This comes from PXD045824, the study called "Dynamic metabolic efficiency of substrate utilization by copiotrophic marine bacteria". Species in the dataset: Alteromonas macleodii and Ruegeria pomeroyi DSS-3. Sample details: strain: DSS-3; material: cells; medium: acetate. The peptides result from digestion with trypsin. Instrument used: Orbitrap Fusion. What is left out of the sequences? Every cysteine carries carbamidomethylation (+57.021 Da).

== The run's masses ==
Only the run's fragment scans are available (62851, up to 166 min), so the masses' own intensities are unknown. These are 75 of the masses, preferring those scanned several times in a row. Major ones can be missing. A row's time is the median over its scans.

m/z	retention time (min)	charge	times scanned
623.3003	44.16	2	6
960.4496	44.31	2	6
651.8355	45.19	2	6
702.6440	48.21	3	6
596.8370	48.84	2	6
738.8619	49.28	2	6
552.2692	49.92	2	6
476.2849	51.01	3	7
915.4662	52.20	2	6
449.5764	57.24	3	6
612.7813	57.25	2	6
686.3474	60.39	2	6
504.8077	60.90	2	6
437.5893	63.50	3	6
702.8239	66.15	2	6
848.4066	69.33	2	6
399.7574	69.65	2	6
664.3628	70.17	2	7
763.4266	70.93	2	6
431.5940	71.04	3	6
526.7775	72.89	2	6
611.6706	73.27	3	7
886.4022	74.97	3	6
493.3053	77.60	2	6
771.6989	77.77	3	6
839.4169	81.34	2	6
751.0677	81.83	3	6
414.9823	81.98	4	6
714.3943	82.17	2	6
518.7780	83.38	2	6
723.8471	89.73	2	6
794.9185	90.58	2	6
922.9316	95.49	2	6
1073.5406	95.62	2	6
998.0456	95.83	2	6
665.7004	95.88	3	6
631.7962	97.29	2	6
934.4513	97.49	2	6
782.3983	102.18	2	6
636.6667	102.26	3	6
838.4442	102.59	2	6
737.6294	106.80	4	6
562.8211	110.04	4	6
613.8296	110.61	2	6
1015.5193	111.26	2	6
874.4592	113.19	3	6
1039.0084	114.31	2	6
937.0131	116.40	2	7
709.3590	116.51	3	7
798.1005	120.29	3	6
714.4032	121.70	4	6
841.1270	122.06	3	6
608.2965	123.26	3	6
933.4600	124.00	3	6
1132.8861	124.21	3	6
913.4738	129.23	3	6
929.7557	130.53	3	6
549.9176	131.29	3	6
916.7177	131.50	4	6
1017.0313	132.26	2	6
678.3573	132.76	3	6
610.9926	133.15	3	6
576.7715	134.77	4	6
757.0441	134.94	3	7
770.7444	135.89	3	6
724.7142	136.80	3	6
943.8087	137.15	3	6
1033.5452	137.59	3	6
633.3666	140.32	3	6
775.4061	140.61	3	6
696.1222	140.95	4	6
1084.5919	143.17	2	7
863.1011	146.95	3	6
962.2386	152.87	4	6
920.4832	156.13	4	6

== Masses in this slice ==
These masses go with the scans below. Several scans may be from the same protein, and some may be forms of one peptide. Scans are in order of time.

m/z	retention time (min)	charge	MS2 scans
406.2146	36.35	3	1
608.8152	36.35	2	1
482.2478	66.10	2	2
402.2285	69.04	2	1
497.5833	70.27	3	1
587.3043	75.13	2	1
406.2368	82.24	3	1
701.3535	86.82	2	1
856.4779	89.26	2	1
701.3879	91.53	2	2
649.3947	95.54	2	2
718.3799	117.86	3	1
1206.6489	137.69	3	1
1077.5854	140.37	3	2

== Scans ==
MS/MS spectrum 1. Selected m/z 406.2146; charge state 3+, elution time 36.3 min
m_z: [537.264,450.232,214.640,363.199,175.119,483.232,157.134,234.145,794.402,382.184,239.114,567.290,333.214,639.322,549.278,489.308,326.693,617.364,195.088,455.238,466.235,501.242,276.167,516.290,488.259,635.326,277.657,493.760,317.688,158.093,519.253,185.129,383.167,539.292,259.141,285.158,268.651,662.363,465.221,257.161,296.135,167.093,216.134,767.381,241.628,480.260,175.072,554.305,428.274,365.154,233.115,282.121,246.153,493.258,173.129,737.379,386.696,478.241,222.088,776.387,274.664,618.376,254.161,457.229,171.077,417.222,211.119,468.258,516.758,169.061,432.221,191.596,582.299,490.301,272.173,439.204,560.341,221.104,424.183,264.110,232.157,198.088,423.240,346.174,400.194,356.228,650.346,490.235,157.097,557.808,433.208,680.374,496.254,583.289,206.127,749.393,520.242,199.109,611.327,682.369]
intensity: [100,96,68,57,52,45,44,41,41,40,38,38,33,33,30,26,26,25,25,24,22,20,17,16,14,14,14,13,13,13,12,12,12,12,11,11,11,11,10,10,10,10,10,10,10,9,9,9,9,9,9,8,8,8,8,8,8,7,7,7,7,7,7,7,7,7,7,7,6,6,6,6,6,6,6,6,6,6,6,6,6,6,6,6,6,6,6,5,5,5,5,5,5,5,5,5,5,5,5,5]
First choice: ALTHGSISSSTR (0.99)
Matched peaks: 157.134 a2; 158.093 y1-17; 167.093 internal-HG-28; 175.072 internal-SS; 175.119 y1; 185.129 b2; 195.088 internal-HG; 211.119 internal-TH-28; 221.104 internal-TH-18; 239.114 internal-TH; 259.141 y2-17; 264.110 internal-HGS-18; 276.167 y2; 282.121 internal-HGS; 296.135 internal-THG; 346.174 y3-17; 363.199 y3; 383.167 internal-THGS; 423.240 b4; 432.221 y4-18; 433.208 y4-17; 450.232 y4; 457.229 y9-18(2+); 466.235 y9(2+); 480.260 b5; 516.758 y10(2+); 519.253 y5-18; 520.242 y5-17; 537.264 y5; 539.292 a6; 549.278 b6-18; 567.290 b6; 650.346 y6; 662.363 b7-18; 680.374 b7; 737.379 y7; 749.393 b8-18; 776.387 y8-18; 794.402 y8
Probably mixed in: EGGRTVGAGVVSK (3+, m/z 406.23): 234.145 y2; 333.214 y3; 400.194 b4; 489.308 y5; 501.242 b5; 560.341 y6; 617.364 y7

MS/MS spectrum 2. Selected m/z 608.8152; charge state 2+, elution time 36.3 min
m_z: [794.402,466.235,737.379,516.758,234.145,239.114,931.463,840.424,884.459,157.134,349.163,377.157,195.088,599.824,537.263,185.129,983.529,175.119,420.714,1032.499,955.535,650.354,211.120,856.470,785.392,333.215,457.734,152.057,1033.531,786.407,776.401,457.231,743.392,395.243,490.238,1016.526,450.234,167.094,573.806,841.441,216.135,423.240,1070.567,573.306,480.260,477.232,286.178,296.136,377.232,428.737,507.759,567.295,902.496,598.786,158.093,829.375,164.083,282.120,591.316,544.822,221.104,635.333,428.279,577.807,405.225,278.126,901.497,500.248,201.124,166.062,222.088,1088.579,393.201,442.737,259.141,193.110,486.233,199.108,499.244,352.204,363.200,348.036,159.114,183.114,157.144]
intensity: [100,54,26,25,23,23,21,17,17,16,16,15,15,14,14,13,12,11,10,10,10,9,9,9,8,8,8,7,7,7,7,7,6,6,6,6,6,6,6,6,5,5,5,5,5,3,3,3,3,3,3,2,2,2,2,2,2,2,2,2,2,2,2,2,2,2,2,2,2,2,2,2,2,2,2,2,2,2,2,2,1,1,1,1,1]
The same neutral mass as scan 1, in a different charge state and at about the same time. Shared peaks include scan 1's y3, y4, y5, y6, y7, y8, y9(2+) and y10(2+).
First choice: ALTHGSISSSTR (0.99)
Matched peaks: 157.134 a2; 158.093 y1-17; 167.094 internal-HG-28; 175.119 y1; 183.114 internal-SI-18; 185.129 b2; 195.088 internal-HG; 201.124 internal-SI; 211.120 internal-TH-28; 221.104 internal-TH-18; 239.114 internal-TH; 259.141 y2-17; 278.126 internal-THG-18; 282.120 internal-HGS; 286.178 b3; 296.136 internal-THG; 363.200 y3; 395.243 a4; 405.225 b4-18; 423.240 b4; 450.234 y4; 457.231 y9-18(2+); 457.734 y9-18(2+) 13C; 466.235 y9(2+); 480.260 b5; 507.759 y10-18(2+); 516.758 y10(2+); 537.263 y5; 567.295 b6; 573.306 y11(2+); 573.806 y11(2+) 13C; 599.824 parent-18(2+); 650.354 y6; 737.379 y7; 776.401 y8-18; 794.402 y8; 931.463 y9; 1032.499 y10

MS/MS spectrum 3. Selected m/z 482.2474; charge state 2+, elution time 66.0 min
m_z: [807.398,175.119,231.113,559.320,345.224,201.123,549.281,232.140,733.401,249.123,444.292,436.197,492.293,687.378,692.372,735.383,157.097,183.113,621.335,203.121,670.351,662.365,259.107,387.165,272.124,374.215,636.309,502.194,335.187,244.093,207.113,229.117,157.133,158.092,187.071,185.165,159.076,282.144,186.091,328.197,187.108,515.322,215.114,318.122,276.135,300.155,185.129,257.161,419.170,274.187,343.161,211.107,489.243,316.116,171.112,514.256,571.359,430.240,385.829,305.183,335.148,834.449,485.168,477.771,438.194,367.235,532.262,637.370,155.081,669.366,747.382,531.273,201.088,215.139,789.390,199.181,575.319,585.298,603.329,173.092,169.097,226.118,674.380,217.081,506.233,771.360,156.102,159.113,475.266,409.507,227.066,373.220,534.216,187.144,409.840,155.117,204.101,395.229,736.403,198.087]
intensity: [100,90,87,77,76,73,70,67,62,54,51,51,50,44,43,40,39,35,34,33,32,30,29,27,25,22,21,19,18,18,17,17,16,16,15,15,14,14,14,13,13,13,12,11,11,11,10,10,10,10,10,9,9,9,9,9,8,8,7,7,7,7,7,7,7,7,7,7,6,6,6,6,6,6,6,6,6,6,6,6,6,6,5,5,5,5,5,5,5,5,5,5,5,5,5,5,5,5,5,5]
First choice: GVDAEFAVR (0.99)
Matched peaks: 157.097 b2; 158.092 y1-17; 175.119 y1; 257.161 y2-17; 272.124 b3; 274.187 y2; 316.116 internal-DAE; 328.197 y3-17; 343.161 b4; 345.224 y3; 475.266 y4-17; 492.293 y4; 603.329 y5-18; 621.335 y5; 692.372 y6; 771.360 b8-18; 807.398 y7
Probably mixed in: EFQDVIGR (2+, m/z 482.25): 232.140 y2; 444.292 y4; 559.320 y5; 687.378 y6; 834.449 y7

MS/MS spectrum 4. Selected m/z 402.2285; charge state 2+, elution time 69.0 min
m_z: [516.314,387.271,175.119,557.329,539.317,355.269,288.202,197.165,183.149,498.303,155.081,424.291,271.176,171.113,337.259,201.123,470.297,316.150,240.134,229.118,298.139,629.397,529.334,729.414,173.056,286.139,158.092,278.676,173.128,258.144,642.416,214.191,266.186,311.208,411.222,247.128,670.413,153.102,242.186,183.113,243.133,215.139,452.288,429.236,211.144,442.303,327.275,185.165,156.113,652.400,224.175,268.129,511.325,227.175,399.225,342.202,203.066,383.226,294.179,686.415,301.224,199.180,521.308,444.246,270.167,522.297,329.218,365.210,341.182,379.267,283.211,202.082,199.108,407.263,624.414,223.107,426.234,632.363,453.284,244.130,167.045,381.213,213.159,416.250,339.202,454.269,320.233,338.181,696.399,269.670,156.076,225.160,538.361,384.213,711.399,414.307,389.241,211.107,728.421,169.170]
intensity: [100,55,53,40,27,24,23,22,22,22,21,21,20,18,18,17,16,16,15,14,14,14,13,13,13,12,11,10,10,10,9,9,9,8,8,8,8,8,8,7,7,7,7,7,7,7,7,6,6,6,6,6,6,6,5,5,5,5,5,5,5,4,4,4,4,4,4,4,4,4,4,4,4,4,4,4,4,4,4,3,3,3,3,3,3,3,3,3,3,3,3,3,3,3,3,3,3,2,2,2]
First choice: KLLDSLD (0.90)
Matched peaks: 214.191 a2; 224.175 b2-18; 225.160 b2-17; 229.118 y2-18; 242.186 b2; 247.128 y2; 316.150 y3-18; 327.275 a3; 337.259 b3-18; 342.202 internal-LLD; 355.269 b3; 429.236 internal-LLDS; 442.303 a4; 452.288 b4-18; 470.297 b4; 529.334 a5; 539.317 b5-18; 557.329 b5; 642.416 a6; 652.400 b6-18; 670.413 b6
Probably mixed in: DGLEVLR (2+, m/z 401.23): 173.056 b2; 175.119 y1; 286.139 b3; 288.202 y2; 387.271 y3; 516.314 y4; 629.397 y5; 686.415 y6

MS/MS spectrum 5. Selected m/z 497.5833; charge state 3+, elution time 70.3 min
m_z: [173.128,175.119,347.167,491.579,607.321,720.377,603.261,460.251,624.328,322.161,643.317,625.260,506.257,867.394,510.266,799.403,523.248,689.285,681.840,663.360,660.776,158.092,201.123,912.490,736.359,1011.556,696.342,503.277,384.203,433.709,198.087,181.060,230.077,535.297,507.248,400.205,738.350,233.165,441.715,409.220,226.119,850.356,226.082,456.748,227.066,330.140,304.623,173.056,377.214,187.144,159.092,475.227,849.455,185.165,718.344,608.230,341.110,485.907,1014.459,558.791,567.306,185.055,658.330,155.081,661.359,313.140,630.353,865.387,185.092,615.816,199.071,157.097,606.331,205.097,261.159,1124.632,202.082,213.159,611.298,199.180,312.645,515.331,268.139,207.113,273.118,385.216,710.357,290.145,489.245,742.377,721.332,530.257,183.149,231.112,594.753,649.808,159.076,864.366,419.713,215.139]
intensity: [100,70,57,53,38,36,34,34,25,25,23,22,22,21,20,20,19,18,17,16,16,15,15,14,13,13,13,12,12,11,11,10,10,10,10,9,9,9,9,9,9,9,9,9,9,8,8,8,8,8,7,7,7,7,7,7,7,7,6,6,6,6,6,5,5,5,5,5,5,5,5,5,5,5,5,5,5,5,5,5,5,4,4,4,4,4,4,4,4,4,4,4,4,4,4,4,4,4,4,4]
First choice: QDNQRLEFLGDR (0.99)
Matched peaks: 158.092 y1-17; 173.056 internal-GD; 175.119 y1; 202.082 internal-DN-28; 226.082 b2-18; 227.066 b2-17; 230.077 internal-DN; 233.165 internal-FL-28; 261.159 internal-FL; 273.118 y2-17; 290.145 y2; 312.645 b5-18(2+); 313.140 b5-17(2+); 330.140 a3; 341.110 b3-17; 347.167 y3; 433.709 b7-18(2+); 460.251 y4; 491.579 parent-18(3+); 503.277 y8(2+); 507.248 b8-18(2+); 558.791 y9-17(2+); 567.306 y9(2+); 607.321 y5; 615.816 y10-17(2+); 624.328 y10(2+); 649.808 b11-18(2+); 681.840 y11(2+); 736.359 y6; 738.350 b6-17; 867.394 b7-17; 1014.459 b8-17

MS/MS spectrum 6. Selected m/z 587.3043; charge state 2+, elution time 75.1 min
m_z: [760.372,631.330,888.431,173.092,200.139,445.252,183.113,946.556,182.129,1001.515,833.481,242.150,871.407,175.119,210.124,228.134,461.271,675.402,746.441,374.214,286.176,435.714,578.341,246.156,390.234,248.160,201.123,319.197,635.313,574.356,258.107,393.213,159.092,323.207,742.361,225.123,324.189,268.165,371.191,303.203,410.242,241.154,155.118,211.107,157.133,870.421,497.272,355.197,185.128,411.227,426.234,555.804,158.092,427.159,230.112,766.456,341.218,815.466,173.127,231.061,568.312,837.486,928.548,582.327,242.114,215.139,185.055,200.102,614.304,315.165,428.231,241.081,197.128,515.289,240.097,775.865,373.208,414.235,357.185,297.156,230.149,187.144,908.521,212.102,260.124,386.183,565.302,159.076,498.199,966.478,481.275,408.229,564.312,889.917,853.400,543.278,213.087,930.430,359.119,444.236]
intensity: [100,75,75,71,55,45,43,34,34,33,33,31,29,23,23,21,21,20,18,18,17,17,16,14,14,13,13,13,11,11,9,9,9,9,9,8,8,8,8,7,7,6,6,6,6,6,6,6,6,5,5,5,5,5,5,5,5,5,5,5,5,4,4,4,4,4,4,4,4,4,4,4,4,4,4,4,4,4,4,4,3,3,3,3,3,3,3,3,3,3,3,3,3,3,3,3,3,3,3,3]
First choice: TALQEWAQAR (0.99)
Matched peaks: 157.133 internal-AL-28; 158.092 y1-17; 159.092 Imm-W; 173.092 b2; 175.119 y1; 185.128 internal-AL; 200.102 internal-AQ; 230.112 internal-QE-28; 240.097 internal-QE-18; 242.150 internal-LQ; 246.156 y2; 258.107 internal-QE; 268.165 b3-18; 286.176 b3; 357.185 y3-17; 371.191 internal-LQE; 374.214 y3; 386.183 internal-WAQ; 414.235 b4; 435.714 y7-18(2+); 445.252 y4; 543.278 b5; 614.304 y5-17; 631.330 y5; 742.361 y6-18; 760.372 y6; 870.421 y7-18; 871.407 y7-17; 888.431 y7; 1001.515 y8
Probably mixed in: QVLSATIAAATK (2+, m/z 587.35): 228.134 b2; 248.160 y2; 319.197 y3; 341.218 b3; 390.234 y4; 461.271 y5; 574.356 y6; 675.402 y7; 746.441 y8; 946.556 y10

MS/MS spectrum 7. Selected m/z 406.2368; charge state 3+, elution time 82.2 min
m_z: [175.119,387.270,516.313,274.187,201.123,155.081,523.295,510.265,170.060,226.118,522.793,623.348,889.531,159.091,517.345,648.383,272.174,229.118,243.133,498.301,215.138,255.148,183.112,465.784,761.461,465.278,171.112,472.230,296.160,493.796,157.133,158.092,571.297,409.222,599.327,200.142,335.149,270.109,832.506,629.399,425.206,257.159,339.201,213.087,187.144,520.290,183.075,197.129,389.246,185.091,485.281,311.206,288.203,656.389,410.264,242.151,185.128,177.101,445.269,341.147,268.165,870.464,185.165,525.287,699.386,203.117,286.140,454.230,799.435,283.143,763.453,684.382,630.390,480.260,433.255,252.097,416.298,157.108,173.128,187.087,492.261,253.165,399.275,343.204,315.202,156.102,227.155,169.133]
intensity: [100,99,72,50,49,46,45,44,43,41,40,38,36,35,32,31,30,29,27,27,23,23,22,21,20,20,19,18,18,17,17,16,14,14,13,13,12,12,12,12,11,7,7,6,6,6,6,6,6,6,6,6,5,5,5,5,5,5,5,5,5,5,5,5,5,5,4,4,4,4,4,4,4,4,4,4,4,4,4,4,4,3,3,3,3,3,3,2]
First choice: unidentified
Several fragments fit a peptide of similar m/z: IDPGALMTLRK (3+, m/z 405.57): 229.118 b2; 416.298 y3; 454.230 b5; 517.345 y4; 648.383 y5; 832.506 y7; 889.531 y8

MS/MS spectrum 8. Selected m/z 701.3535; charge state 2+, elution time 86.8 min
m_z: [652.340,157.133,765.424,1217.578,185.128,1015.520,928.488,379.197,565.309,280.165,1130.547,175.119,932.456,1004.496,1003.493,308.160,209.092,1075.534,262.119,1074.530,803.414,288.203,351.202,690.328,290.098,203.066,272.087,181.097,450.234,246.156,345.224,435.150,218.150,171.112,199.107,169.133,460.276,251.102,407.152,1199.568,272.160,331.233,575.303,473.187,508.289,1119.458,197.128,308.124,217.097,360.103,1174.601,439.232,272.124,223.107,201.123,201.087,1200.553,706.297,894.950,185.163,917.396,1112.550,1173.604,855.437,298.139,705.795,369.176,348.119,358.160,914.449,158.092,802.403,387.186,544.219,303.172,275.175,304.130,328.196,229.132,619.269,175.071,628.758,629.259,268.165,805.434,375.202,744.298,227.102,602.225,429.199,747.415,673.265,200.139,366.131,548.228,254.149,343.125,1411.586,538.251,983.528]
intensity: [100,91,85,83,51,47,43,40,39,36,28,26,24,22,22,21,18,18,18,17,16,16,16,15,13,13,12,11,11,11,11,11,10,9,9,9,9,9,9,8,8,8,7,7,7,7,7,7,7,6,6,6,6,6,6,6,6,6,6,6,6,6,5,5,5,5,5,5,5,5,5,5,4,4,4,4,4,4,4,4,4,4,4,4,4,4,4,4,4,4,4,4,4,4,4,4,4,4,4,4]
First choice: ALSDSYLSGYVAR (0.99)
Matched peaks: 157.133 a2; 158.092 y1-17; 171.112 internal-VA; 175.071 internal-SD-28; 175.119 y1; 185.128 b2; 201.123 internal-LS; 203.066 internal-SD; 223.107 internal-SY-28; 229.132 y2-17; 246.156 y2; 251.102 internal-SY; 254.149 b3-18; 272.087 internal-SDS-18; 272.160 b3; 290.098 internal-SDS; 308.124 internal-SGY; 328.196 y3-17; 345.224 y3; 348.119 internal-DSY-18; 366.131 internal-DSY; 369.176 b4-18; 387.186 b4; 508.289 y4; 565.309 y5; 619.269 b6-18; 652.340 y6; 747.415 y7-18; 765.424 y7; 928.488 y8; 1015.520 y9; 1130.547 y10; 1199.568 y11-18; 1200.553 y11-17; 1217.578 y11
Probably mixed in: EPVAAEIDDELAK (2+, m/z 700.35): 218.150 y2; 227.102 b2; 331.233 y3; 460.276 y4; 575.303 y5; 690.328 y6; 803.414 y7; 932.456 y8; 1003.493 y9; 1074.530 y10; 1173.604 y11

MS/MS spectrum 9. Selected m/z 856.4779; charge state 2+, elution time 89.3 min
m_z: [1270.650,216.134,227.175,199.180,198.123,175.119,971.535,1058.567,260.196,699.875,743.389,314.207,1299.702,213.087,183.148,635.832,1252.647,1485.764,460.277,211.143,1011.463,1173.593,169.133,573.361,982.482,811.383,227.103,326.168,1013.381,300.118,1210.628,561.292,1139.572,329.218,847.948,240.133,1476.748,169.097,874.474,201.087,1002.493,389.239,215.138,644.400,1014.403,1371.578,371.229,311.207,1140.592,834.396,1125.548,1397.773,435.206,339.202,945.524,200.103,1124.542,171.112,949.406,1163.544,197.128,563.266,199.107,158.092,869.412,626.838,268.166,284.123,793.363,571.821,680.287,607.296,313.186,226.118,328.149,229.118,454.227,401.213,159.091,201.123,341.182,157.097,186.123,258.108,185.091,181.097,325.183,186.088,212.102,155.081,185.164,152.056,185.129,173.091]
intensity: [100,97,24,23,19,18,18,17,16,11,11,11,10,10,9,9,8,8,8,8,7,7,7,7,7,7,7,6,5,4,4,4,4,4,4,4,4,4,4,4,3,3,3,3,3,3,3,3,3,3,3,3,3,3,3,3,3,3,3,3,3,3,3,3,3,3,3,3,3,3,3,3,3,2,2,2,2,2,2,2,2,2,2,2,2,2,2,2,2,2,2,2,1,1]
First choice: LLSKPDSPETALAELK (0.99)
Matched peaks: 155.081 internal-TA-18; 157.097 internal-SP-28; 173.091 internal-TA; 185.091 internal-SP; 185.129 internal-AL; 198.123 internal-SK-18; 199.107 internal-PE-28; 199.180 a2; 201.087 internal-AE; 201.123 internal-LS; 213.087 internal-PD; 216.134 internal-SK; 227.103 internal-PE; 227.175 b2; 260.196 y2; 300.118 internal-PDS; 311.207 internal-LSK-18; 313.186 internal-SKP; 314.207 b3; 328.149 internal-PET; 329.218 internal-LSK; 341.182 internal-KPD; 371.229 y3-18; 389.239 y3; 460.277 y4; 561.292 b11-18(2+); 573.361 y5; 626.838 b12(2+); 635.832 y12(2+); 644.400 y6; 699.875 y13(2+); 743.389 y14(2+); 847.948 parent-17(2+); 874.474 y8; 971.535 y9; 1058.567 y10; 1139.572 b11; 1173.593 y11; 1252.647 y12-18; 1270.650 y12; 1485.764 y14

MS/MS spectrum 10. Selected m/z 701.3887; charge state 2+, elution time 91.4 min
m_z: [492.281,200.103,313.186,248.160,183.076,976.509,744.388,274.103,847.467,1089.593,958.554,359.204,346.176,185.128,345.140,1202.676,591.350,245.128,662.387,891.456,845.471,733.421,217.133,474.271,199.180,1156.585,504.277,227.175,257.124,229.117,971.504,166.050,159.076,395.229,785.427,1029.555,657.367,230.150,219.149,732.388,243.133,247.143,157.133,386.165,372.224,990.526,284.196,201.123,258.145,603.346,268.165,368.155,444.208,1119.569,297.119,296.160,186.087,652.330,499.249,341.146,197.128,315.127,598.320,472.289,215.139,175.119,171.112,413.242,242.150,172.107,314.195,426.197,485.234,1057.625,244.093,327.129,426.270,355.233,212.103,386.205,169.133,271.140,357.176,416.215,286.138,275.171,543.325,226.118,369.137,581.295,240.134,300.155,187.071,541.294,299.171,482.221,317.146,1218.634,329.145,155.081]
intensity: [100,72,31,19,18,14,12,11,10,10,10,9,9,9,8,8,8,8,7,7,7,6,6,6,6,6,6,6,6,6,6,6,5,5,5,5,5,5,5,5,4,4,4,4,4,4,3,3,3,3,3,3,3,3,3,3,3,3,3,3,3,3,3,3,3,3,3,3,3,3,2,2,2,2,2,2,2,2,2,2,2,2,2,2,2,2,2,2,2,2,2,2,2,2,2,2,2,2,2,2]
First choice: AQLLENAAVPFTK (0.99)
Matched peaks: 169.133 internal-VP-28; 171.112 internal-AV; 172.107 a2; 183.076 b2-17; 186.087 internal-NA; 197.128 internal-VP; 199.180 internal-LL-28; 200.103 b2; 215.139 internal-LE-28; 217.133 internal-PF-28; 227.175 internal-LL; 230.150 y2-18; 242.150 internal-QL; 243.133 internal-LE; 244.093 internal-EN; 245.128 internal-PF; 248.160 y2; 257.124 internal-NAA; 268.165 internal-AVP; 296.160 b3-17; 297.119 internal-ENA-18; 313.186 b3; 315.127 internal-ENA; 346.176 internal-PFT; 355.233 internal-QLL; 357.176 internal-LEN; 386.165 internal-ENAA; 395.229 y3; 426.270 b4; 474.271 y4-18; 492.281 y4; 591.350 y5; 652.330 b6-17; 662.387 y6; 733.421 y7; 847.467 y8; 976.509 y9; 990.526 b10-17; 1089.593 y10; 1202.676 y11
Probably mixed in: IAVEVFPNESLGK (2+, m/z 701.88): 185.128 b2; 284.196 b3; 413.242 b4; 744.388 y7; 891.456 y8; 1119.569 y10; 1218.634 y11

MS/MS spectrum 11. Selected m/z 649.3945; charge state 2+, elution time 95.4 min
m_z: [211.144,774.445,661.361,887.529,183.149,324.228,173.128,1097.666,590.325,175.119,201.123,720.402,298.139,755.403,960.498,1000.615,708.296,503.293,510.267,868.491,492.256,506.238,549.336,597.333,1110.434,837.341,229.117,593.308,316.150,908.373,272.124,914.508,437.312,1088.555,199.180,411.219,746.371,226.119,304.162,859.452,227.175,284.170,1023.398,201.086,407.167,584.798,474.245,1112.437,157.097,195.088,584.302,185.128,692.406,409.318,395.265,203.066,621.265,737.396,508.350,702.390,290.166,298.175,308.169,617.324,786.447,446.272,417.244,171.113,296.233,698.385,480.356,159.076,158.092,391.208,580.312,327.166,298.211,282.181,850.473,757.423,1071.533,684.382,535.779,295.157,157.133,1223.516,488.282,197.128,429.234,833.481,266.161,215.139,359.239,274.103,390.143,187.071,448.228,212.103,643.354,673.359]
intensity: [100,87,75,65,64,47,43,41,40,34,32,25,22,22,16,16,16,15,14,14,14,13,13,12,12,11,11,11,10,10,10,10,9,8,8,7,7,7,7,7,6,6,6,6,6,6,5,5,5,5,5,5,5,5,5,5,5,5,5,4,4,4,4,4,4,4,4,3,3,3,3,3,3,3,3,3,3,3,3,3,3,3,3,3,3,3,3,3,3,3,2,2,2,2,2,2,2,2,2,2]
First choice: TVPLILASGSAIR (0.99)
Matched peaks: 158.092 y1-17; 173.128 a2; 175.119 y1; 201.123 b2; 298.175 b3; 298.211 internal-ILA; 324.228 internal-PLI; 359.239 y3; 437.312 internal-PLIL; 446.272 y4; 503.293 y5; 508.350 internal-PLILA; 549.336 y11(2+); 590.325 y6; 643.354 y7-18; 661.361 y7; 757.423 y8-17; 774.445 y8; 887.529 y9; 1000.615 y10; 1097.666 y11
Probably mixed in: DLSIIGTPPIDR (2+, m/z 648.86): 229.117 b2; 316.150 b3; 429.234 b4; 597.333 y5; 698.385 y6; 755.403 y7; 868.491 y8

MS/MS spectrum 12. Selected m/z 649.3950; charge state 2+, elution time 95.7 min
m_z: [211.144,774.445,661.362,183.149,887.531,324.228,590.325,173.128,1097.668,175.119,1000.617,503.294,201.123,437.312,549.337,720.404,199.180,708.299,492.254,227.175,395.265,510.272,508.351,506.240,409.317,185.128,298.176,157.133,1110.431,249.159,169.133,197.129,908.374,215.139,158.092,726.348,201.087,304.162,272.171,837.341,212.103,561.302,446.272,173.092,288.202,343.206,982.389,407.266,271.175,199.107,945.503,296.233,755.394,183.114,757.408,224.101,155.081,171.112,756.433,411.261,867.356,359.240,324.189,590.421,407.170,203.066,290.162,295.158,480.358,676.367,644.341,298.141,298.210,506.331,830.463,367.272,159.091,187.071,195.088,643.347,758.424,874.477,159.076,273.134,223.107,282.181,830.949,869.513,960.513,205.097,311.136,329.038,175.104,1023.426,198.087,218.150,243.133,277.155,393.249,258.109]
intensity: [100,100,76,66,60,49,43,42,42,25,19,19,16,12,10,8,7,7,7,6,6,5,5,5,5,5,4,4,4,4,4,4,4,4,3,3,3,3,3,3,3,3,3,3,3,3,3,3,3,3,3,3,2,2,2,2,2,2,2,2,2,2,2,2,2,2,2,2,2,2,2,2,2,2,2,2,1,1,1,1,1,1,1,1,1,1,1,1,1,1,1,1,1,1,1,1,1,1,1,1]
Same precursor as scan 11 and at about the same time. Recurring here: scan 11's y5, y6, y7, y8, y9, y10, y11 and y11(2+).
First choice: TVPLILASGSAIR (0.99)
Matched peaks: 157.133 internal-LA-28; 158.092 y1-17; 159.076 internal-AS; 169.133 internal-VP-28; 173.128 a2; 175.119 y1; 183.114 b2-18; 183.149 internal-PL-28; 185.128 internal-LA; 197.129 internal-VP; 199.180 internal-LI-28; 201.123 b2; 211.144 internal-PL; 227.175 internal-LI; 271.175 y2-17; 288.202 y2; 298.176 b3; 298.210 internal-ILA; 324.228 internal-PLI; 359.240 y3; 393.249 b4-18; 411.261 b4; 437.312 internal-PLIL; 446.272 y4; 503.294 y5; 506.331 b5-18; 508.351 internal-PLILA; 549.337 y11(2+); 590.325 y6; 643.347 y7-18; 644.341 y7-17; 661.362 y7; 756.433 y8-18; 774.445 y8; 869.513 y9-18; 887.531 y9; 1000.617 y10; 1097.668 y11

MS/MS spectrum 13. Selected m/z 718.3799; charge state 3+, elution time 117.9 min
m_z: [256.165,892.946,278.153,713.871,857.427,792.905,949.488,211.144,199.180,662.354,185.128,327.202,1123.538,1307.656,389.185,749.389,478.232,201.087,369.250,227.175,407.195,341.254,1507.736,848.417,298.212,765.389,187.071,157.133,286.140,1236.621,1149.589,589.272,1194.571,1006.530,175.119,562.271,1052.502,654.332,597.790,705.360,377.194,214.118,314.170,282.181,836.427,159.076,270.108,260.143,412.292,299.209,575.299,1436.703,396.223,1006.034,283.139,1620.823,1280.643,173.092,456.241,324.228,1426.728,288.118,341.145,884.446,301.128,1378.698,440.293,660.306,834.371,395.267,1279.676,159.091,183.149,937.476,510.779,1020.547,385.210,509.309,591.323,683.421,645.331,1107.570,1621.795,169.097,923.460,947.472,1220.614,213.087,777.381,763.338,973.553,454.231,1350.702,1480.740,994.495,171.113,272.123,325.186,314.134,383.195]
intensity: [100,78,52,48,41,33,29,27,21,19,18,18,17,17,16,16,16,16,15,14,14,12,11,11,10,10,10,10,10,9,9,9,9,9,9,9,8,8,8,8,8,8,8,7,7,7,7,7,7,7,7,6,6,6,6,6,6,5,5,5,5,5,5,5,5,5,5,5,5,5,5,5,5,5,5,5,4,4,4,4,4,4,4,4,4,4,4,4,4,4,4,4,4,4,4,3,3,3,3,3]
First choice: AALLAESAPPRDIADALAEMK (0.99)
Matched peaks: 157.133 internal-AL-28; 159.076 internal-SA; 169.097 internal-AP; 173.092 internal-AE-28; 185.128 internal-AL; 187.071 internal-AD; 199.180 internal-LL-28; 201.087 internal-AE; 227.175 internal-LL; 256.165 b3; 260.143 y2-18; 270.108 internal-AES-18; 278.153 y2; 288.118 internal-AES; 298.212 internal-ALL; 314.170 internal-LAE; 341.254 a4; 369.250 b4; 385.210 internal-ALAE; 389.185 y3-18; 407.195 y3; 478.232 y4; 645.331 y6-17; 662.354 y6; 705.360 y13-17(2+); 713.871 y13(2+); 749.389 y14(2+); 777.381 y7; 792.905 y15(2+); 848.417 y8; 857.427 y16(2+); 892.946 y17(2+); 949.488 y18(2+); 1006.034 y19(2+); 1006.530 y19(2+) 13C; 1426.728 y13; 1480.740 y14-17

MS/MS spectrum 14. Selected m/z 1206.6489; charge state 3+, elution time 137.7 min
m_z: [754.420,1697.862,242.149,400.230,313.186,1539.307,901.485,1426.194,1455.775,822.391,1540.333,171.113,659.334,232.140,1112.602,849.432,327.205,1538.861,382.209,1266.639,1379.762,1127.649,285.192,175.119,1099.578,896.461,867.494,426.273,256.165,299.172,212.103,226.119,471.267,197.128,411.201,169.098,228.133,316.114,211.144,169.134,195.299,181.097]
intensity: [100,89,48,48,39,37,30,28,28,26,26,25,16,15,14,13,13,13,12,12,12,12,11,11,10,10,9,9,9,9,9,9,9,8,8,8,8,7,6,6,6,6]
First choice: AVAALNPAPDFLLIDGNLIPAGLSCPAEAVIKGDGR picked at isotope +2 (0.35); else AVAALNPAPDFLLIDGN(+0.98)LIPAGLSCPAEAVIKGDGR picked at isotope +1 (0.20); else another sequence or form (0.45)
Matched peaks under the best match: 171.113 b2; 175.119 y1; 226.119 internal-PAG; 232.140 y2; 242.149 b3; 256.165 internal-AAL; 285.192 a4; 299.172 internal-ALN; 313.186 b4; 426.273 b5; 849.432 y17(2+); 1112.602 y11; 1697.862 y17

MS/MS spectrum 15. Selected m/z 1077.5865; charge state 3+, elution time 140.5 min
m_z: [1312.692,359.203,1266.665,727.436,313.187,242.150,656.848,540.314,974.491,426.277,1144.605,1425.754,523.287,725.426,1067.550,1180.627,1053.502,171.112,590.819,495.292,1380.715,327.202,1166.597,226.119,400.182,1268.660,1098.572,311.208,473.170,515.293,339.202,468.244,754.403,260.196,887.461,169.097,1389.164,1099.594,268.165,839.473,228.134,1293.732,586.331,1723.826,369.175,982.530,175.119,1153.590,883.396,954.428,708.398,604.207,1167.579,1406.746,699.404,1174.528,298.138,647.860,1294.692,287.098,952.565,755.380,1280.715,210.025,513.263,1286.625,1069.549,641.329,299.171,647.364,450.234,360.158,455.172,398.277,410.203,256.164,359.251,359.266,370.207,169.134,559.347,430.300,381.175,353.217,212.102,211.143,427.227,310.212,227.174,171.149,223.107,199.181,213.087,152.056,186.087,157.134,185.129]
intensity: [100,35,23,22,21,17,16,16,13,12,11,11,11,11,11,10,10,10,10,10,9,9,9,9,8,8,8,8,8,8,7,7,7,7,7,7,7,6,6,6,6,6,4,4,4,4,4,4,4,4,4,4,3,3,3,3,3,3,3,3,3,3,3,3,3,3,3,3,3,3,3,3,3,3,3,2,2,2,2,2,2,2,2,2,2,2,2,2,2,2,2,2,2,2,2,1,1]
First choice: AVAALNPAPDFLLIDGNLIPAGLSCPAEAVIK (0.99)
Matched peaks: 157.134 internal-AL-28; 169.097 internal-PA; 171.112 b2; 185.129 internal-AL; 199.181 internal-LL-28; 211.143 internal-IP; 212.102 internal-NP; 213.087 internal-PD; 226.119 internal-PAG; 227.174 internal-LL; 228.134 internal-LN; 242.150 b3; 256.164 internal-AAL; 260.196 y2; 287.098 internal-DGN; 298.138 internal-PAE; 299.171 internal-ALN; 313.187 b4; 339.202 internal-IPAG; 359.266 y3; 360.158 internal-PDF; 369.175 internal-PAEA; 370.207 internal-AALN; 381.175 internal-PAPD; 398.277 a5; 400.182 internal-IDGN; 426.277 b5; 430.300 y4; 468.244 internal-PAEAV; 523.287 b6-17; 540.314 b6; 559.347 y5; 641.329 internal-PAPDFL; 656.848 y13(2+); 699.404 internal-PDFLLI; 708.398 b8; 727.436 y7; 887.461 y8; 974.491 y9; 1067.550 b11; 1144.605 y11; 1180.627 b12; 1293.732 b13; 1294.692 y13-18; 1312.692 y13; 1425.754 y14

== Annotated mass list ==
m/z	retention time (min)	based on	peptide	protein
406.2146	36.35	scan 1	ALTHGSISSSTR	rnc
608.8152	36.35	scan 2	ALTHGSISSSTR	rnc
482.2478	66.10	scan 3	GVDAEFAVR	ATP-dependent Clp protease proteolytic subunit (Q5LLK9)
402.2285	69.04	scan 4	KLLDSLD	rnc
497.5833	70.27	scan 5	QDNQRLEFLGDR	rnc
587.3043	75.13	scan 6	TALQEWAQAR	rnc
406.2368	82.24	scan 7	no label	-
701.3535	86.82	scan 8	ALSDSYLSGYVAR	SPO3892
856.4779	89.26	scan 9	LLSKPDSPETALAELK	SPO3892
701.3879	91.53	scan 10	AQLLENAAVPFTK	SPO3892
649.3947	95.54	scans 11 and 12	TVPLILASGSAIR	SPO3892
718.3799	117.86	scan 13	AALLAESAPPRDIADALAEMK	SPO3892
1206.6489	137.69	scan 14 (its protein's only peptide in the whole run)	AVAALNPAPDFLLIDGNLIPAGLSCPAEAVIKGDGR picked at isotope +2 (only a guess)	rnhB, if the peptide is right (rests on one peptide)
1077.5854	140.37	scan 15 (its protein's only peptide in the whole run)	AVAALNPAPDFLLIDGNLIPAGLSCPAEAVIK	rnhB (rests on one peptide)

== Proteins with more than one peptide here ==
- Scans 1, 2, 4, 5 and 6: 4 peptides of Ribonuclease 3 (rnc, Q5LNK5). These scans cover residues 27-50, 160-169 and 219-225 of its 225 residues.
- Scans 8, 9, 10, 11, 12 and 13: 5 peptides of Nucleoside triphosphate pyrophosphatase (SPO3892, Q5LLN0). These scans cover residues 2-27, 39-59, 85-100 and 135-147 of its 199 residues.